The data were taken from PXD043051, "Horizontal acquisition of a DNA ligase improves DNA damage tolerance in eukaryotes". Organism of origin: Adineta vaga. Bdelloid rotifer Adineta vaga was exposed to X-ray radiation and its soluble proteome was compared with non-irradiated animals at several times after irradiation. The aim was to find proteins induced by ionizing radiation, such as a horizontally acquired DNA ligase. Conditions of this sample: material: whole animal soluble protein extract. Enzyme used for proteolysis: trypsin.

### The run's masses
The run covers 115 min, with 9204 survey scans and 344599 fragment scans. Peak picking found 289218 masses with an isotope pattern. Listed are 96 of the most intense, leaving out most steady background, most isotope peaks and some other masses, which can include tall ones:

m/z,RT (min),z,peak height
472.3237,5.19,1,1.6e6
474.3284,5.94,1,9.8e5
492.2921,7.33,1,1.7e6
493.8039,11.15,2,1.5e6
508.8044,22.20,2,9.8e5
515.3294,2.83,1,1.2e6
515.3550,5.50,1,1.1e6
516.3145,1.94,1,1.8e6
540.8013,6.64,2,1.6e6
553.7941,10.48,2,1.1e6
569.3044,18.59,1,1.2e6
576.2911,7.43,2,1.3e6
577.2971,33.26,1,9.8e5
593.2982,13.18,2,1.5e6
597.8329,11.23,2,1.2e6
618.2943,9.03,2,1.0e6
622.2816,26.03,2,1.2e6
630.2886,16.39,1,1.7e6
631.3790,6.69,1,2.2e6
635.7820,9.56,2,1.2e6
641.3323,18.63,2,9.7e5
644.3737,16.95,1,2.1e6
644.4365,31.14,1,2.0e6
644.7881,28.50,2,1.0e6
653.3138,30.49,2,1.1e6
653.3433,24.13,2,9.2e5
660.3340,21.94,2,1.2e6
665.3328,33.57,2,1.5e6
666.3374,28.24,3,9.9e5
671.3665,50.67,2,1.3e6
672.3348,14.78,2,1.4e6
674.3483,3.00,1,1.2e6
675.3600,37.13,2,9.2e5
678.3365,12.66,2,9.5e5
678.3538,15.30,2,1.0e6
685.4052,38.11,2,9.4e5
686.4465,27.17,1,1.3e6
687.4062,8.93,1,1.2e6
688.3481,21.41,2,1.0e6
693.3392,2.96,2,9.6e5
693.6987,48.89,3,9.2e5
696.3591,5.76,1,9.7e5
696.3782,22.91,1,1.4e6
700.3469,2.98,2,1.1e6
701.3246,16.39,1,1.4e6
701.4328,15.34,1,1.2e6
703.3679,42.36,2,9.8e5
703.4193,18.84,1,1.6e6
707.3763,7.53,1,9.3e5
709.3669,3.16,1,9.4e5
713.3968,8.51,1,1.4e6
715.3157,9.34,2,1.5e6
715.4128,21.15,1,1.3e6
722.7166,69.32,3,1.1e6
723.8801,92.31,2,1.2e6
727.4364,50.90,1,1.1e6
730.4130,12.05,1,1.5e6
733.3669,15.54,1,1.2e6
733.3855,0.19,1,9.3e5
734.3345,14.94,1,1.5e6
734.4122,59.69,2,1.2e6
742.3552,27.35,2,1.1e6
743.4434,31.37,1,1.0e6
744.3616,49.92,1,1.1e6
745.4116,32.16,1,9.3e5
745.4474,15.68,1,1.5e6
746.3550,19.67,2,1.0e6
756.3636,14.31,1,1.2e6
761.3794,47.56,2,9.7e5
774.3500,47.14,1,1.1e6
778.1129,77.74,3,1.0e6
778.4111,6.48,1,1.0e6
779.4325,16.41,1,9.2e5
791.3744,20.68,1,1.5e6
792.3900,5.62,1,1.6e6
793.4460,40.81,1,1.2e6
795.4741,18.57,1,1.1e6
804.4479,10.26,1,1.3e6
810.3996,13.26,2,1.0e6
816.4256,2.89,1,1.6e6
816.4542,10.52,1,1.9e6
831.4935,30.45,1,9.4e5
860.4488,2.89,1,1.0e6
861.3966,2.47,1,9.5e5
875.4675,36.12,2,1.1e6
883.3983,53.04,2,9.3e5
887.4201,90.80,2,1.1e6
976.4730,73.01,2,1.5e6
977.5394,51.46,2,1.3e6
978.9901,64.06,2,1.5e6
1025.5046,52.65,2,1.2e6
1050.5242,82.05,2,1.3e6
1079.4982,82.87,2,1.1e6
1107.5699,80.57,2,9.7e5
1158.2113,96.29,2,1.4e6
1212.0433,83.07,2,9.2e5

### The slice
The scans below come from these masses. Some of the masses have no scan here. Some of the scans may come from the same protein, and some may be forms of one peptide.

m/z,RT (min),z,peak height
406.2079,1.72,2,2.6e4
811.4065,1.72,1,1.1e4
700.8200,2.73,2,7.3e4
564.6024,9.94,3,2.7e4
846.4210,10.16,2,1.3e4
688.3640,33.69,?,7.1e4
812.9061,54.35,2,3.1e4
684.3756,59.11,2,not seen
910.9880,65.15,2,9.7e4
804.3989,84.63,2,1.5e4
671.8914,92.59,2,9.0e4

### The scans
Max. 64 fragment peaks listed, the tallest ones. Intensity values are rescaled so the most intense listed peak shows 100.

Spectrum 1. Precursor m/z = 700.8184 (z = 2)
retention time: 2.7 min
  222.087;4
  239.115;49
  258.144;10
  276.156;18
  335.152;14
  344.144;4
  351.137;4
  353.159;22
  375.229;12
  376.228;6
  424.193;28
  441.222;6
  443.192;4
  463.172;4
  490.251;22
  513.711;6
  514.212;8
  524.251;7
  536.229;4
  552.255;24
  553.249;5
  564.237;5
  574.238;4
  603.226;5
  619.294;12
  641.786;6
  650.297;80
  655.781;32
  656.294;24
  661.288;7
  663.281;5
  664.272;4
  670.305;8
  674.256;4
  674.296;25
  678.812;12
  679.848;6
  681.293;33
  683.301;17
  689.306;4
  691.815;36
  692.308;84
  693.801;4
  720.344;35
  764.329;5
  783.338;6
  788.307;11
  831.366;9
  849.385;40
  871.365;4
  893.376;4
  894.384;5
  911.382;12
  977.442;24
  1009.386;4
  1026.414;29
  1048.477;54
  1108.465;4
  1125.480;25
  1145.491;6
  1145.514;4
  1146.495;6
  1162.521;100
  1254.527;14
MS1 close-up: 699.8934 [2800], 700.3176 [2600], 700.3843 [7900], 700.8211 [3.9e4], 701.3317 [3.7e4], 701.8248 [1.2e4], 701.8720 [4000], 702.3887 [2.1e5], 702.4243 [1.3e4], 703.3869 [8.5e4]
Putative peptide: THNAQETEDVEK
Assignment confidence: firm, 99%
Source protein: Coatomer subunit beta (EDS130_LOCUS20576, A0A814PYV2, Adineta ricciae)
Ions assigned:
| m/z | ion |
|---|---|
| 276.156 | y2 |
| 375.229 | y3 |
| 490.251 | y4 |
| 619.294 | y5 |
| 720.344 | y6 |
| 849.385 | y7 |
| 977.442 | y8 |
| 1048.477 | y9 |
| 1162.521 | y10 |
| 650.297 | y11(2+) |
| 239.115 | b2 |
| 353.159 | b3 |
| 424.193 | b4 |
| 552.255 | b5 |
| 681.293 | b6 |
| 911.382 | b8 |
| 1026.414 | b9 |
| 513.711 | b9(2+) |
| 1125.480 | b10 |
| 1254.527 | b11 |
| 258.144 | y2-18 |
| 831.366 | y7-18 |
| 1145.491 | y10-17 |
| 641.786 | y11-17(2+) |
| 335.152 | b3-18 |
| 663.281 | b6-18 |
| 664.272 | b6-17 |
| 764.329 | b7-18 |
| 893.376 | b8-18 |
| 1009.386 | b9-17 |
| 1108.465 | b10-17 |
| 691.815 | precursor-18(2+) |
| 692.308 | precursor-17(2+) |
| 344.144 | int(EDV) |
| 443.192 | int(NAQE) |
| 1146.495 | y10-17 13C |

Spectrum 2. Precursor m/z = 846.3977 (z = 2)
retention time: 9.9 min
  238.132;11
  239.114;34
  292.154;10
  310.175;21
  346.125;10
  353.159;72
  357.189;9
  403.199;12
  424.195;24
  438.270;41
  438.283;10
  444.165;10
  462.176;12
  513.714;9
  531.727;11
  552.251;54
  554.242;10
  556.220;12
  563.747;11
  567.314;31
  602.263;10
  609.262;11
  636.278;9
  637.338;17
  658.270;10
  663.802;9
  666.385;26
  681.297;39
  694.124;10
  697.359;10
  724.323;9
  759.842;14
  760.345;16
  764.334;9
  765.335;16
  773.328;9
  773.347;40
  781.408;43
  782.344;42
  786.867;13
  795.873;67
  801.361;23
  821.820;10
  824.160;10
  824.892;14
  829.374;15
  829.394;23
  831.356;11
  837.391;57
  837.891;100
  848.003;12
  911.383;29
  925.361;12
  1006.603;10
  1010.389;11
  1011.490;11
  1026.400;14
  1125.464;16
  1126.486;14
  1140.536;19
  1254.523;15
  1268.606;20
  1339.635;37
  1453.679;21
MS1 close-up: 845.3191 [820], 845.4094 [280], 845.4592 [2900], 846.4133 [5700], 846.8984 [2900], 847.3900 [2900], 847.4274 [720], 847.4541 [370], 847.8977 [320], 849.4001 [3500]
Against scan 1, this peptide measures about 291.16 Da heavier. The peaks in common include scan 1's b4, b5, b6, b8, b9, b9(2+), b10 and b11. Shifted by that mass: that scan's y2 to 567.314 (y4 here), y3 to 666.385 (y5 here), y4 to 781.408 (y6 here), y6 to 1011.490 (y8 here), y7 to 1140.536 (y9 here).
Putative peptide: THNAQETEDVEKYK
Assignment confidence: firm, 99%
Source protein: Coatomer subunit beta (EDS130_LOCUS20576, A0A814PYV2, Adineta ricciae)
Ions assigned:
| m/z | ion |
|---|---|
| 310.175 | y2 |
| 438.270 | y3 |
| 567.314 | y4 |
| 666.385 | y5 |
| 781.408 | y6 |
| 1011.490 | y8 |
| 1140.536 | y9 |
| 1268.606 | y10 |
| 1339.635 | y11 |
| 1453.679 | y12 |
| 795.873 | y13(2+) |
| 239.114 | b2 |
| 353.159 | b3 |
| 424.195 | b4 |
| 552.251 | b5 |
| 681.297 | b6 |
| 782.344 | b7 |
| 911.383 | b8 |
| 1026.400 | b9 |
| 513.714 | b9(2+) |
| 1125.464 | b10 |
| 1254.523 | b11 |
| 773.347 | b13(2+) |
| 786.867 | y13-18(2+) |
| 764.334 | b7-18 |
| 554.242 | b10-18(2+) |
| 837.391 | precursor-18(2+) |
| 837.891 | precursor-17(2+) |
| 346.125 | int(TED) |

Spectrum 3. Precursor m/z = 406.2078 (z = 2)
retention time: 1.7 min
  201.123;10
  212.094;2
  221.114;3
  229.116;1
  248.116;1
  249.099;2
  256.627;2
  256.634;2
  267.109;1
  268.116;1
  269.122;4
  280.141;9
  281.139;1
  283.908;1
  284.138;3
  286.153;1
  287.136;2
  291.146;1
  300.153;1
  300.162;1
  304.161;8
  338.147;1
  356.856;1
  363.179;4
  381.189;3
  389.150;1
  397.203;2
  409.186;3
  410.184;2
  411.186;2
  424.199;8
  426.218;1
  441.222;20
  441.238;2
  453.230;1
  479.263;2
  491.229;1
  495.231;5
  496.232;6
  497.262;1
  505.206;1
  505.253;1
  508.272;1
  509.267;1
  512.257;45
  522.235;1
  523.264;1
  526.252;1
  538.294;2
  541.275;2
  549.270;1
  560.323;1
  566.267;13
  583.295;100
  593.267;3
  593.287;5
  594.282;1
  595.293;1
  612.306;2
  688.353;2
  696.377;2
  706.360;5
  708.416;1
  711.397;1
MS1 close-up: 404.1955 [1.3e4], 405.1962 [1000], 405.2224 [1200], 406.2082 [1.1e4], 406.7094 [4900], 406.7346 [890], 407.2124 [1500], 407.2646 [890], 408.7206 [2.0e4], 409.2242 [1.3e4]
Putative peptide: DIAAHER
Assignment confidence: good, 85%
Source protein: Coatomer subunit beta (EDS130_LOCUS20576, A0A814PYV2, Adineta ricciae)
Ions assigned:
| m/z | ion |
|---|---|
| 304.161 | y2 |
| 441.222 | y3 |
| 512.257 | y4 |
| 256.634 | y4(2+) |
| 583.295 | y5 |
| 696.377 | y6 |
| 229.116 | b2 |
| 300.153 | b3 |
| 286.153 | y2-18 |
| 287.136 | y2-17 |
| 424.199 | y3-17 |
| 495.231 | y4-17 |
| 248.116 | y4-17(2+) |
| 566.267 | y5-17 |
| 201.123 | a2 |
| 397.203 | precursor-18(2+) |
| 249.099 | int(HE-18) |
| 267.109 | int(HE) |
| 280.141 | int(AAH) |
| 338.147 | int(AHE) |
| 409.186 | int(AAHE) |

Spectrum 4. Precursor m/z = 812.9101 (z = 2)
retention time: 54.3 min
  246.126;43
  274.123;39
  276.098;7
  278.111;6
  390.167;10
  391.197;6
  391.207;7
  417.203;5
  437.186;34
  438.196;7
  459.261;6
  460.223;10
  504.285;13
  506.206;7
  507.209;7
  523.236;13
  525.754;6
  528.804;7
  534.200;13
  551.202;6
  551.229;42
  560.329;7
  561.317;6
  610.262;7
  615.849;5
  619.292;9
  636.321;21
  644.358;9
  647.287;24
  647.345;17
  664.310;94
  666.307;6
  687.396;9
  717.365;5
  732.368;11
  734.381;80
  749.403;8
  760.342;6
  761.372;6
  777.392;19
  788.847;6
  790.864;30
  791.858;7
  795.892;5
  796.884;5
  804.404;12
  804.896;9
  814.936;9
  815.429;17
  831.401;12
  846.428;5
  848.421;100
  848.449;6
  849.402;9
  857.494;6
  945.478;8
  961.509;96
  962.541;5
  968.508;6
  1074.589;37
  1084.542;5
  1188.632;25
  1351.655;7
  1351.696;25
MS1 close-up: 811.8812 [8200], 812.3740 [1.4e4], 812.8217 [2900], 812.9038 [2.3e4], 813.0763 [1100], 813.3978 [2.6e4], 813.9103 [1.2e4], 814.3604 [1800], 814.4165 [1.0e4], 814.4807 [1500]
Putative peptide: C(cam)IYNLLNSSSQAVR
Assignment confidence: firm, 99%
Source protein: Coatomer subunit beta (EDS130_LOCUS20576, A0A814PYV2, Adineta ricciae)
Ions assigned:
| m/z | ion |
|---|---|
| 647.345 | y6 |
| 734.381 | y7 |
| 848.421 | y8 |
| 961.509 | y9 |
| 1074.589 | y10 |
| 1188.632 | y11 |
| 1351.696 | y12 |
| 274.123 | b2 |
| 437.186 | b3 |
| 551.229 | b4 |
| 664.310 | b5 |
| 777.392 | b6 |
| 831.401 | y8-17 |
| 534.200 | b4-17 |
| 647.287 | b5-17 |
| 246.126 | a2 |
| 523.236 | a4 |
| 636.321 | a5 |
| 749.403 | a6 |
| 804.404 | precursor-17(2+) |
| 278.111 | int(YN) |
| 391.197 | int(IYN) |
| 504.285 | int(IYNL) |

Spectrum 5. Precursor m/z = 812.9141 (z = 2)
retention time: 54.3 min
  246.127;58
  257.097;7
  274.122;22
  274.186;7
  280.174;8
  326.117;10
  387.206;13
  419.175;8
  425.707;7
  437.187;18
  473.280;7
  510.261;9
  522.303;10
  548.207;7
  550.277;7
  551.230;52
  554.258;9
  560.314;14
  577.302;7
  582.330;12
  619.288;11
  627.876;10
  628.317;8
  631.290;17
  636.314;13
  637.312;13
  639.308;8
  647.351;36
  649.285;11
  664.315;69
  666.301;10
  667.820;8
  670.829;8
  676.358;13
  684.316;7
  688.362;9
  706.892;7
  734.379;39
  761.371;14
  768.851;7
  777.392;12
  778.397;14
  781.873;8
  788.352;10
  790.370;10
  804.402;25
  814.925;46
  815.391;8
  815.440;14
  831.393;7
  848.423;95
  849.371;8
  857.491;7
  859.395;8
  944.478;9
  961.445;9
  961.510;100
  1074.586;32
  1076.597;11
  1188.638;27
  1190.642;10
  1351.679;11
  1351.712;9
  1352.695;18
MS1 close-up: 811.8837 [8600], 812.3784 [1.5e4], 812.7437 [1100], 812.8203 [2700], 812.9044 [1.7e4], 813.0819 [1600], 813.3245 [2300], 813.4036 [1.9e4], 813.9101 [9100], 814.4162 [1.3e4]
The same precursor as scan 4 and at about the same time. The peaks in common include that scan's b6, y6, y7, y8, y9, y10, y11 and y12.
Putative peptide: C(cam)IYNLLNSSSQAVR
Assignment confidence: firm, 99%
Source protein: Coatomer subunit beta (EDS130_LOCUS20576, A0A814PYV2, Adineta ricciae)
Ions assigned:
| m/z | ion |
|---|---|
| 274.186 | y2 |
| 473.280 | y4 |
| 560.314 | y5 |
| 647.351 | y6 |
| 734.379 | y7 |
| 848.423 | y8 |
| 961.510 | y9 |
| 1074.586 | y10 |
| 1188.638 | y11 |
| 1351.712 | y12 |
| 676.358 | y12(2+) |
| 274.122 | b2 |
| 437.187 | b3 |
| 551.230 | b4 |
| 664.315 | b5 |
| 777.392 | b6 |
| 831.393 | y8-17 |
| 944.478 | y9-17 |
| 419.175 | b3-18 |
| 961.445 | b8-17 |
| 246.127 | a2 |
| 636.314 | a5 |
| 804.402 | precursor-17(2+) |

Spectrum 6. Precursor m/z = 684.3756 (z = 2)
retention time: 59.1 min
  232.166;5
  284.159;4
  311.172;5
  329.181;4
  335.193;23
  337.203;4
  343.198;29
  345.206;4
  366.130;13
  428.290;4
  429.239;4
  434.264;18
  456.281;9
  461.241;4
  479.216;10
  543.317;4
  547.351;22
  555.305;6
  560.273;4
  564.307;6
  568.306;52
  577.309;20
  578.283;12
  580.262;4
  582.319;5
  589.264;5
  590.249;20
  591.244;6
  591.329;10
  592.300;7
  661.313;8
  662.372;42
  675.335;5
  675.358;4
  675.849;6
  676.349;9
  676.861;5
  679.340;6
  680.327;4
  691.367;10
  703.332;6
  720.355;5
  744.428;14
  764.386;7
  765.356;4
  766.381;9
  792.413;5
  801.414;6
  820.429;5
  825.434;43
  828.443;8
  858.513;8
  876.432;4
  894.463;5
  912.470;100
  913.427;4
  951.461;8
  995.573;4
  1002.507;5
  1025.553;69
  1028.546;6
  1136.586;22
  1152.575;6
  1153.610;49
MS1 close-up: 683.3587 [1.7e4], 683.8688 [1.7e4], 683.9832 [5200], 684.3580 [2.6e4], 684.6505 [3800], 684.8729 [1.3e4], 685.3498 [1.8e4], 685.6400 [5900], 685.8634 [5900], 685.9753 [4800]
Putative peptide: TLQLSYDLVTSK
Assignment confidence: firm, 99%
Source protein: Coatomer subunit beta (EDS130_LOCUS20576, A0A814PYV2, Adineta ricciae)
Ions assigned:
| m/z | ion |
|---|---|
| 335.193 | y3 |
| 434.264 | y4 |
| 547.351 | y5 |
| 662.372 | y6 |
| 825.434 | y7 |
| 912.470 | y8 |
| 1025.553 | y9 |
| 1153.610 | y10 |
| 577.309 | y10(2+) |
| 343.198 | b3 |
| 456.281 | b4 |
| 543.317 | b5 |
| 894.463 | y8-18 |
| 1136.586 | y10-17 |
| 568.306 | y10-18(2+) |
| 428.290 | a4 |
| 311.172 | int(QLS-18) |
| 329.181 | int(QLS) |
| 366.130 | int(SYD) |
| 479.216 | int(LSYD) |

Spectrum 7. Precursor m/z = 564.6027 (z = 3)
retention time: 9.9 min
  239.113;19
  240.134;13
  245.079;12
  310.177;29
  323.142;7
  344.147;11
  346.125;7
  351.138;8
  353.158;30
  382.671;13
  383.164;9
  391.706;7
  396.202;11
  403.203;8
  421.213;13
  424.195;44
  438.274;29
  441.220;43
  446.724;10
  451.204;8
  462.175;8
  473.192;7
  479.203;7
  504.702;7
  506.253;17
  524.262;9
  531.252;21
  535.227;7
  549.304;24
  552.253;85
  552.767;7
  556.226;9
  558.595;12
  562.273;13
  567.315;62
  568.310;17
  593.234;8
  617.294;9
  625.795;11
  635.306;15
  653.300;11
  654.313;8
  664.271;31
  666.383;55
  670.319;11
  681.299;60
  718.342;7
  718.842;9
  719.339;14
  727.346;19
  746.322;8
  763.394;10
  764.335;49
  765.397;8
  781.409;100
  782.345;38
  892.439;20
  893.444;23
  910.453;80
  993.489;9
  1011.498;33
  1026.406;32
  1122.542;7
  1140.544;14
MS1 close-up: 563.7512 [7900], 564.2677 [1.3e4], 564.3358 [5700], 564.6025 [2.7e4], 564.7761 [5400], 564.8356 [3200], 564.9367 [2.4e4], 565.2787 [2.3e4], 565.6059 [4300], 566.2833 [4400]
Same neutral mass as scan 2, in a different charge state and at about the same time. The peaks in common include that scan's b9, y2, y3, y4, y5, y6, y8 and y9.
Putative peptide: THNAQETEDVEKYK
Assignment confidence: firm, 99%
Source protein: Coatomer subunit beta (EDS130_LOCUS20576, A0A814PYV2, Adineta ricciae)
Ions assigned:
| m/z | ion |
|---|---|
| 310.177 | y2 |
| 438.274 | y3 |
| 567.315 | y4 |
| 666.383 | y5 |
| 781.409 | y6 |
| 910.453 | y7 |
| 1011.498 | y8 |
| 506.253 | y8(2+) |
| 1140.544 | y9 |
| 670.319 | y11(2+) |
| 727.346 | y12(2+) |
| 239.113 | b2 |
| 353.158 | b3 |
| 424.195 | b4 |
| 552.253 | b5 |
| 681.299 | b6 |
| 782.345 | b7 |
| 1026.406 | b9 |
| 549.304 | y4-18 |
| 763.394 | y6-18 |
| 892.439 | y7-18 |
| 446.724 | y7-18(2+) |
| 993.489 | y8-18 |
| 1122.542 | y9-18 |
| 625.795 | y10-18(2+) |
| 718.342 | y12-18(2+) |
| 535.227 | b5-17 |
| 664.271 | b6-17 |
| 764.335 | b7-18 |
| 382.671 | b7-18(2+) |
| 383.164 | b7-17(2+) |
| 504.702 | b9-18(2+) |
| 396.202 | a4 |
| 524.262 | a5 |
| 653.300 | a6 |
| 558.595 | precursor-18(3+) |
| 245.079 | int(ED) |
| 344.147 | int(EDV) |
| 346.125 | int(TED) |
| 451.204 | int(HNAQ) |
| 473.192 | int(EDVE) |
| 718.842 | y12-18(2+) 13C |
| 719.339 | y12-18(2+) 13C2 |

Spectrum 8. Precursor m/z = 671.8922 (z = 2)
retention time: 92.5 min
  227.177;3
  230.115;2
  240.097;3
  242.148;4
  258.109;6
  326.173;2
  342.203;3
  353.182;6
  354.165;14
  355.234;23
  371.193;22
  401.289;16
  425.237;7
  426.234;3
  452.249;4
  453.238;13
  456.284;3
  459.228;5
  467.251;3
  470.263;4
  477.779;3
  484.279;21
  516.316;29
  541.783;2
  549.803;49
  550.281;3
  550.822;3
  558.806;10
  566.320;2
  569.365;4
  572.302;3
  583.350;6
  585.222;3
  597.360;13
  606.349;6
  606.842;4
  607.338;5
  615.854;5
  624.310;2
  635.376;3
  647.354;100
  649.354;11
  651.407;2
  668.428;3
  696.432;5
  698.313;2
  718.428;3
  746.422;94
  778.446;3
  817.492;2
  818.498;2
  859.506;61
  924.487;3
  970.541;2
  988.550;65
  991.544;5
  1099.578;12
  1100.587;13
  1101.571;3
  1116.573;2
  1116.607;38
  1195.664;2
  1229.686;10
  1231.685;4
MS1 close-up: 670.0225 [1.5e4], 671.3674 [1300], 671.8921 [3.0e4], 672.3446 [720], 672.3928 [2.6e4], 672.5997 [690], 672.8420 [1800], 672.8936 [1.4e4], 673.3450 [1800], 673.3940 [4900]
Putative peptide: ILQELVMDILR
Assignment confidence: firm, 99%
Source protein: Coatomer subunit beta (EDS130_LOCUS20576, A0A814PYV2, Adineta ricciae)
Ions assigned:
| m/z | ion |
|---|---|
| 401.289 | y3 |
| 516.316 | y4 |
| 647.354 | y5 |
| 746.422 | y6 |
| 859.506 | y7 |
| 988.550 | y8 |
| 1116.607 | y9 |
| 558.806 | y9(2+) |
| 1229.686 | y10 |
| 227.177 | b2 |
| 355.234 | b3 |
| 484.279 | b4 |
| 597.360 | b5 |
| 696.432 | b6 |
| 970.541 | y8-18 |
| 1099.578 | y9-17 |
| 549.803 | y9-18(2+) |
| 606.349 | y10-18(2+) |
| 606.842 | y10-17(2+) |
| 467.251 | b4-17 |
| 924.487 | b8-18 |
| 456.284 | a4 |
| 569.365 | a5 |
| 230.115 | int(QE-28) |
| 240.097 | int(QE-18) |
| 242.148 | int(LQ) |
| 258.109 | int(QE) |
| 342.203 | int(ELV) |
| 353.182 | int(LQE-18) |
| 371.193 | int(LQE) |
| 459.228 | int(LVMD) |
| 470.263 | int(QELV) |
| 1100.587 | y9-17 13C |

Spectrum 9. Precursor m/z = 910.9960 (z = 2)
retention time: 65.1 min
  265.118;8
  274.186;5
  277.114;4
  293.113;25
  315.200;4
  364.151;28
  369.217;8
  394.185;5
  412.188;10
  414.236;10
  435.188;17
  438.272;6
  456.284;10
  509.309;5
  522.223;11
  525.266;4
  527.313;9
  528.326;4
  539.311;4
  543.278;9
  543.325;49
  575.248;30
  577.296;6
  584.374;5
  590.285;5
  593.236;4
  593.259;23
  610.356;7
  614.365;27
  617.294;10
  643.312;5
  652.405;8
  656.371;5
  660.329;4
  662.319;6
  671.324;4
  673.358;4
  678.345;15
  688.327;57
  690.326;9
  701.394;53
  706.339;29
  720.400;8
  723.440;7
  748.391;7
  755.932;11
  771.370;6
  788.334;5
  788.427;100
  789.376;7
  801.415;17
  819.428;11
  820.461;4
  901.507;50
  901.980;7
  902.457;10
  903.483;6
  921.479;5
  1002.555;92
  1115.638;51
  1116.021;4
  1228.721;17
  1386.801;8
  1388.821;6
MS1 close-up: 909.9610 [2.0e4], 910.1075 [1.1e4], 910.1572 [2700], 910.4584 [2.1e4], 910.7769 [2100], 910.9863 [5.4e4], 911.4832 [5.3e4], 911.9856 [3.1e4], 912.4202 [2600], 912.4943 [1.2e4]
Putative peptide: YEAAGTLITLSSAPTAVR
Assignment confidence: firm, 99%
Source protein: Coatomer subunit beta (EDS130_LOCUS20576, A0A814PYV2, Adineta ricciae)
Ions assigned:
| m/z | ion |
|---|---|
| 274.186 | y2 |
| 543.325 | y5 |
| 614.365 | y6 |
| 701.394 | y7 |
| 788.427 | y8 |
| 901.507 | y9 |
| 1002.555 | y10 |
| 1115.638 | y11 |
| 1228.721 | y12 |
| 1386.801 | y14 |
| 293.113 | b2 |
| 364.151 | b3 |
| 435.188 | b4 |
| 593.259 | b6 |
| 706.339 | b7 |
| 819.428 | b8 |
| 755.932 | y16-18(2+) |
| 820.461 | y17-18(2+) |
| 575.248 | b6-18 |
| 688.327 | b7-18 |
| 801.415 | b8-18 |
| 902.457 | b9-18 |
| 265.118 | a2 |
| 678.345 | a7 |
| 901.980 | precursor-18(2+) |

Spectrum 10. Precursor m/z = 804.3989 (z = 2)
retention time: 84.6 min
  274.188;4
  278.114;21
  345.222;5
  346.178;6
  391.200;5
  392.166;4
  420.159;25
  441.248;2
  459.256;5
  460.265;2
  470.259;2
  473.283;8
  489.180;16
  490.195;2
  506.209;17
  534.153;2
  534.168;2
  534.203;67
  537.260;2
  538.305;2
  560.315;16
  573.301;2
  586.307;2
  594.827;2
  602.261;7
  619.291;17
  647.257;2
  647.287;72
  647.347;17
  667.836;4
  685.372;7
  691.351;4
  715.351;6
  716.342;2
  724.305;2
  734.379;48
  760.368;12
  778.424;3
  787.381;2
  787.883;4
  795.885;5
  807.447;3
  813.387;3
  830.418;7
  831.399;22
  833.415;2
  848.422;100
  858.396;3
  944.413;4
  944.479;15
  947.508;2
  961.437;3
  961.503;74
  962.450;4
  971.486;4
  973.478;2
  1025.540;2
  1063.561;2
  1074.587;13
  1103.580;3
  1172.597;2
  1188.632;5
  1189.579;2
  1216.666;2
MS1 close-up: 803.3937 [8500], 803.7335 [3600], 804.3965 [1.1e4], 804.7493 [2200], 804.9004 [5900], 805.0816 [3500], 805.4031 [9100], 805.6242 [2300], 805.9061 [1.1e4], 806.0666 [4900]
Against scan 4, this peptide measures about 17.02 Da lighter. The peaks in common include scan 4's y6, y7, y8, y9, y10 and y11. Moved by the same mass: scan 4's b3 to 420.159, b4 to 534.203, b5 to 647.287, b6 to 760.368.
Putative peptide: C(pyrocam)IYNLLNSSSQAVR
Assignment confidence: fair, 70%
Source protein: Coatomer subunit beta (EDS130_LOCUS20576, A0A814PYV2, Adineta ricciae), if the peptide is right
Ions assigned:
| m/z | ion |
|---|---|
| 274.188 | y2 |
| 345.222 | y3 |
| 473.283 | y4 |
| 560.315 | y5 |
| 647.347 | y6 |
| 734.379 | y7 |
| 848.422 | y8 |
| 961.503 | y9 |
| 1074.587 | y10 |
| 1188.632 | y11 |
| 594.827 | y11(2+) |
| 420.159 | b3 |
| 534.203 | b4 |
| 647.287 | b5 |
| 760.368 | b6 |
| 961.437 | b8 |
| 830.418 | y8-18 |
| 831.399 | y8-17 |
| 944.479 | y9-17 |
| 586.307 | y11-17(2+) |
| 667.836 | y12-17(2+) |
| 944.413 | b8-17 |
| 392.166 | a3 |
| 506.209 | a4 |
| 619.291 | a5 |
| 795.885 | precursor-17(2+) |
| 278.114 | int(YN) |
| 391.200 | int(IYN) |

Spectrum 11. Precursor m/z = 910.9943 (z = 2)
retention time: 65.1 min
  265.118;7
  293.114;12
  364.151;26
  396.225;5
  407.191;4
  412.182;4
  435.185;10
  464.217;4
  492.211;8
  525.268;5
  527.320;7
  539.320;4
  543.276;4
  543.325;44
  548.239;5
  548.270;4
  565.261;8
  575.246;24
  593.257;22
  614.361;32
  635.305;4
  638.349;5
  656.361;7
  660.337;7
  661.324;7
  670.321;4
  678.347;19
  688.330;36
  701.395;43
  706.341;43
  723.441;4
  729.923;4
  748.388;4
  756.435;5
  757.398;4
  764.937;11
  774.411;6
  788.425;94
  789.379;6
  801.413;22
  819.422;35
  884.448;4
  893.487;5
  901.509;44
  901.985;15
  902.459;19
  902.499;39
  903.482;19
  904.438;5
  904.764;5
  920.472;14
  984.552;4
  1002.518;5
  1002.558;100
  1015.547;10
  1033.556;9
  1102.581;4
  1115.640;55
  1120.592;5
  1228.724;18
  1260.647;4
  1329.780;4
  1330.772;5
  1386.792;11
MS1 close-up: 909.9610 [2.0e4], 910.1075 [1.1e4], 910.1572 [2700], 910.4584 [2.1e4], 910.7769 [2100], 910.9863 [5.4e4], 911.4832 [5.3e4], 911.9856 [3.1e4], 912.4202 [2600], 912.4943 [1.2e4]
The same precursor as scan 9 and at about the same time. Recurring here: that scan's y6, y7, y8, y9, y10, y11, y12 and y14.
Putative peptide: YEAAGTLITLSSAPTAVR
Assignment confidence: firm, 99%
Source protein: Coatomer subunit beta (EDS130_LOCUS20576, A0A814PYV2, Adineta ricciae)
Ions assigned:
| m/z | ion |
|---|---|
| 543.325 | y5 |
| 614.361 | y6 |
| 701.395 | y7 |
| 788.425 | y8 |
| 901.509 | y9 |
| 1002.558 | y10 |
| 1115.640 | y11 |
| 1228.724 | y12 |
| 1329.780 | y13 |
| 1386.792 | y14 |
| 764.937 | y16(2+) |
| 293.114 | b2 |
| 364.151 | b3 |
| 435.185 | b4 |
| 492.211 | b5 |
| 593.257 | b6 |
| 706.341 | b7 |
| 819.422 | b8 |
| 920.472 | b9 |
| 1033.556 | b10 |
| 1120.592 | b11 |
| 984.552 | y10-18 |
| 575.246 | b6-18 |
| 688.330 | b7-18 |
| 801.413 | b8-18 |
| 902.459 | b9-18 |
| 1015.547 | b10-18 |
| 1102.581 | b11-18 |
| 1260.647 | b13-18 |
| 265.118 | a2 |
| 407.191 | a4 |
| 464.217 | a5 |
| 565.261 | a6 |
| 678.347 | a7 |
| 901.985 | precursor-18(2+) |
| 1330.772 | y13 13C |

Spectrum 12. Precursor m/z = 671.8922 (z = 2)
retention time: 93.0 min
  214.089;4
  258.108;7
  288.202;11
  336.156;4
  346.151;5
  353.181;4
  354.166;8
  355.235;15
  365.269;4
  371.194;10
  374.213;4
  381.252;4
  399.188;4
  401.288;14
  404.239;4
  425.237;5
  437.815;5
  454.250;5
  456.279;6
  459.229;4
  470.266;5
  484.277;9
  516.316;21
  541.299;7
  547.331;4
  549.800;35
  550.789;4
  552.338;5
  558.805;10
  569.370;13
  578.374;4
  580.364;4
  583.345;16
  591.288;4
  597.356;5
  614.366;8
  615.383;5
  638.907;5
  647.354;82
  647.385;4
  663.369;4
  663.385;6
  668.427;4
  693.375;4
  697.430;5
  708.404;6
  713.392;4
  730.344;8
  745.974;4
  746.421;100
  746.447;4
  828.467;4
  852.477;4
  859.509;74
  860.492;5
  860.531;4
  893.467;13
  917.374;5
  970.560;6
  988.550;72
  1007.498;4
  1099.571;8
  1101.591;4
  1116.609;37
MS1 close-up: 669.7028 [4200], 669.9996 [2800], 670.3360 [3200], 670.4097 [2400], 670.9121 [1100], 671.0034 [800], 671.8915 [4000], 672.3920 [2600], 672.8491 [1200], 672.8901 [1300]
The same precursor as scan 8 and at about the same time. The peaks in common include scan 8's y3, y4, y5, y6, y7, y8, y9 and y9(2+).
Putative peptide: ILQELVMDILR
Assignment confidence: firm, 99%
Source protein: Coatomer subunit beta (EDS130_LOCUS20576, A0A814PYV2, Adineta ricciae)
Ions assigned:
| m/z | ion |
|---|---|
| 288.202 | y2 |
| 401.288 | y3 |
| 516.316 | y4 |
| 647.354 | y5 |
| 746.421 | y6 |
| 859.509 | y7 |
| 988.550 | y8 |
| 1116.609 | y9 |
| 558.805 | y9(2+) |
| 355.235 | b3 |
| 484.277 | b4 |
| 597.356 | b5 |
| 1099.571 | y9-17 |
| 549.800 | y9-18(2+) |
| 456.279 | a4 |
| 663.385 | precursor-17(2+) |
| 258.108 | int(QE) |
| 353.181 | int(LQE-18) |
| 371.194 | int(LQE) |
| 459.229 | int(LVMD) |

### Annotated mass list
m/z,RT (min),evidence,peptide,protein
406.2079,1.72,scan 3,DIAAHER,Coatomer subunit beta (A0A814PYV2)
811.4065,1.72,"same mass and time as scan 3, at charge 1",DIAAHER,Coatomer subunit beta (A0A814PYV2)
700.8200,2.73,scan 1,THNAQETEDVEK,Coatomer subunit beta (A0A814PYV2)
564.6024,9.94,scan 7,THNAQETEDVEKYK,Coatomer subunit beta (A0A814PYV2)
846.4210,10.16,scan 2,THNAQETEDVEKYK,Coatomer subunit beta (A0A814PYV2)
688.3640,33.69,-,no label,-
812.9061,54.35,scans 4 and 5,C(cam)IYNLLNSSSQAVR,Coatomer subunit beta (A0A814PYV2)
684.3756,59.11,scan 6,TLQLSYDLVTSK,Coatomer subunit beta (A0A814PYV2)
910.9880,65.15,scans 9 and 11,YEAAGTLITLSSAPTAVR,Coatomer subunit beta (A0A814PYV2)
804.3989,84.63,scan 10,C(pyrocam)IYNLLNSSSQAVR (uncertain),"Coatomer subunit beta (A0A814PYV2), if the peptide is right"
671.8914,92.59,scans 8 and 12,ILQELVMDILR,Coatomer subunit beta (A0A814PYV2)

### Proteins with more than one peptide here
- Scans 1, 2, 3, 4, 5, 6, 7, 8, 9, 11 and 12: 7 peptides of Coatomer subunit beta (EDS130_LOCUS20576, A0A814PYV2, Adineta ricciae). These scans cover residues 254-285, 316-333, 346-357 and 373-386 of its 975 residues. Scan 10 may belong here too.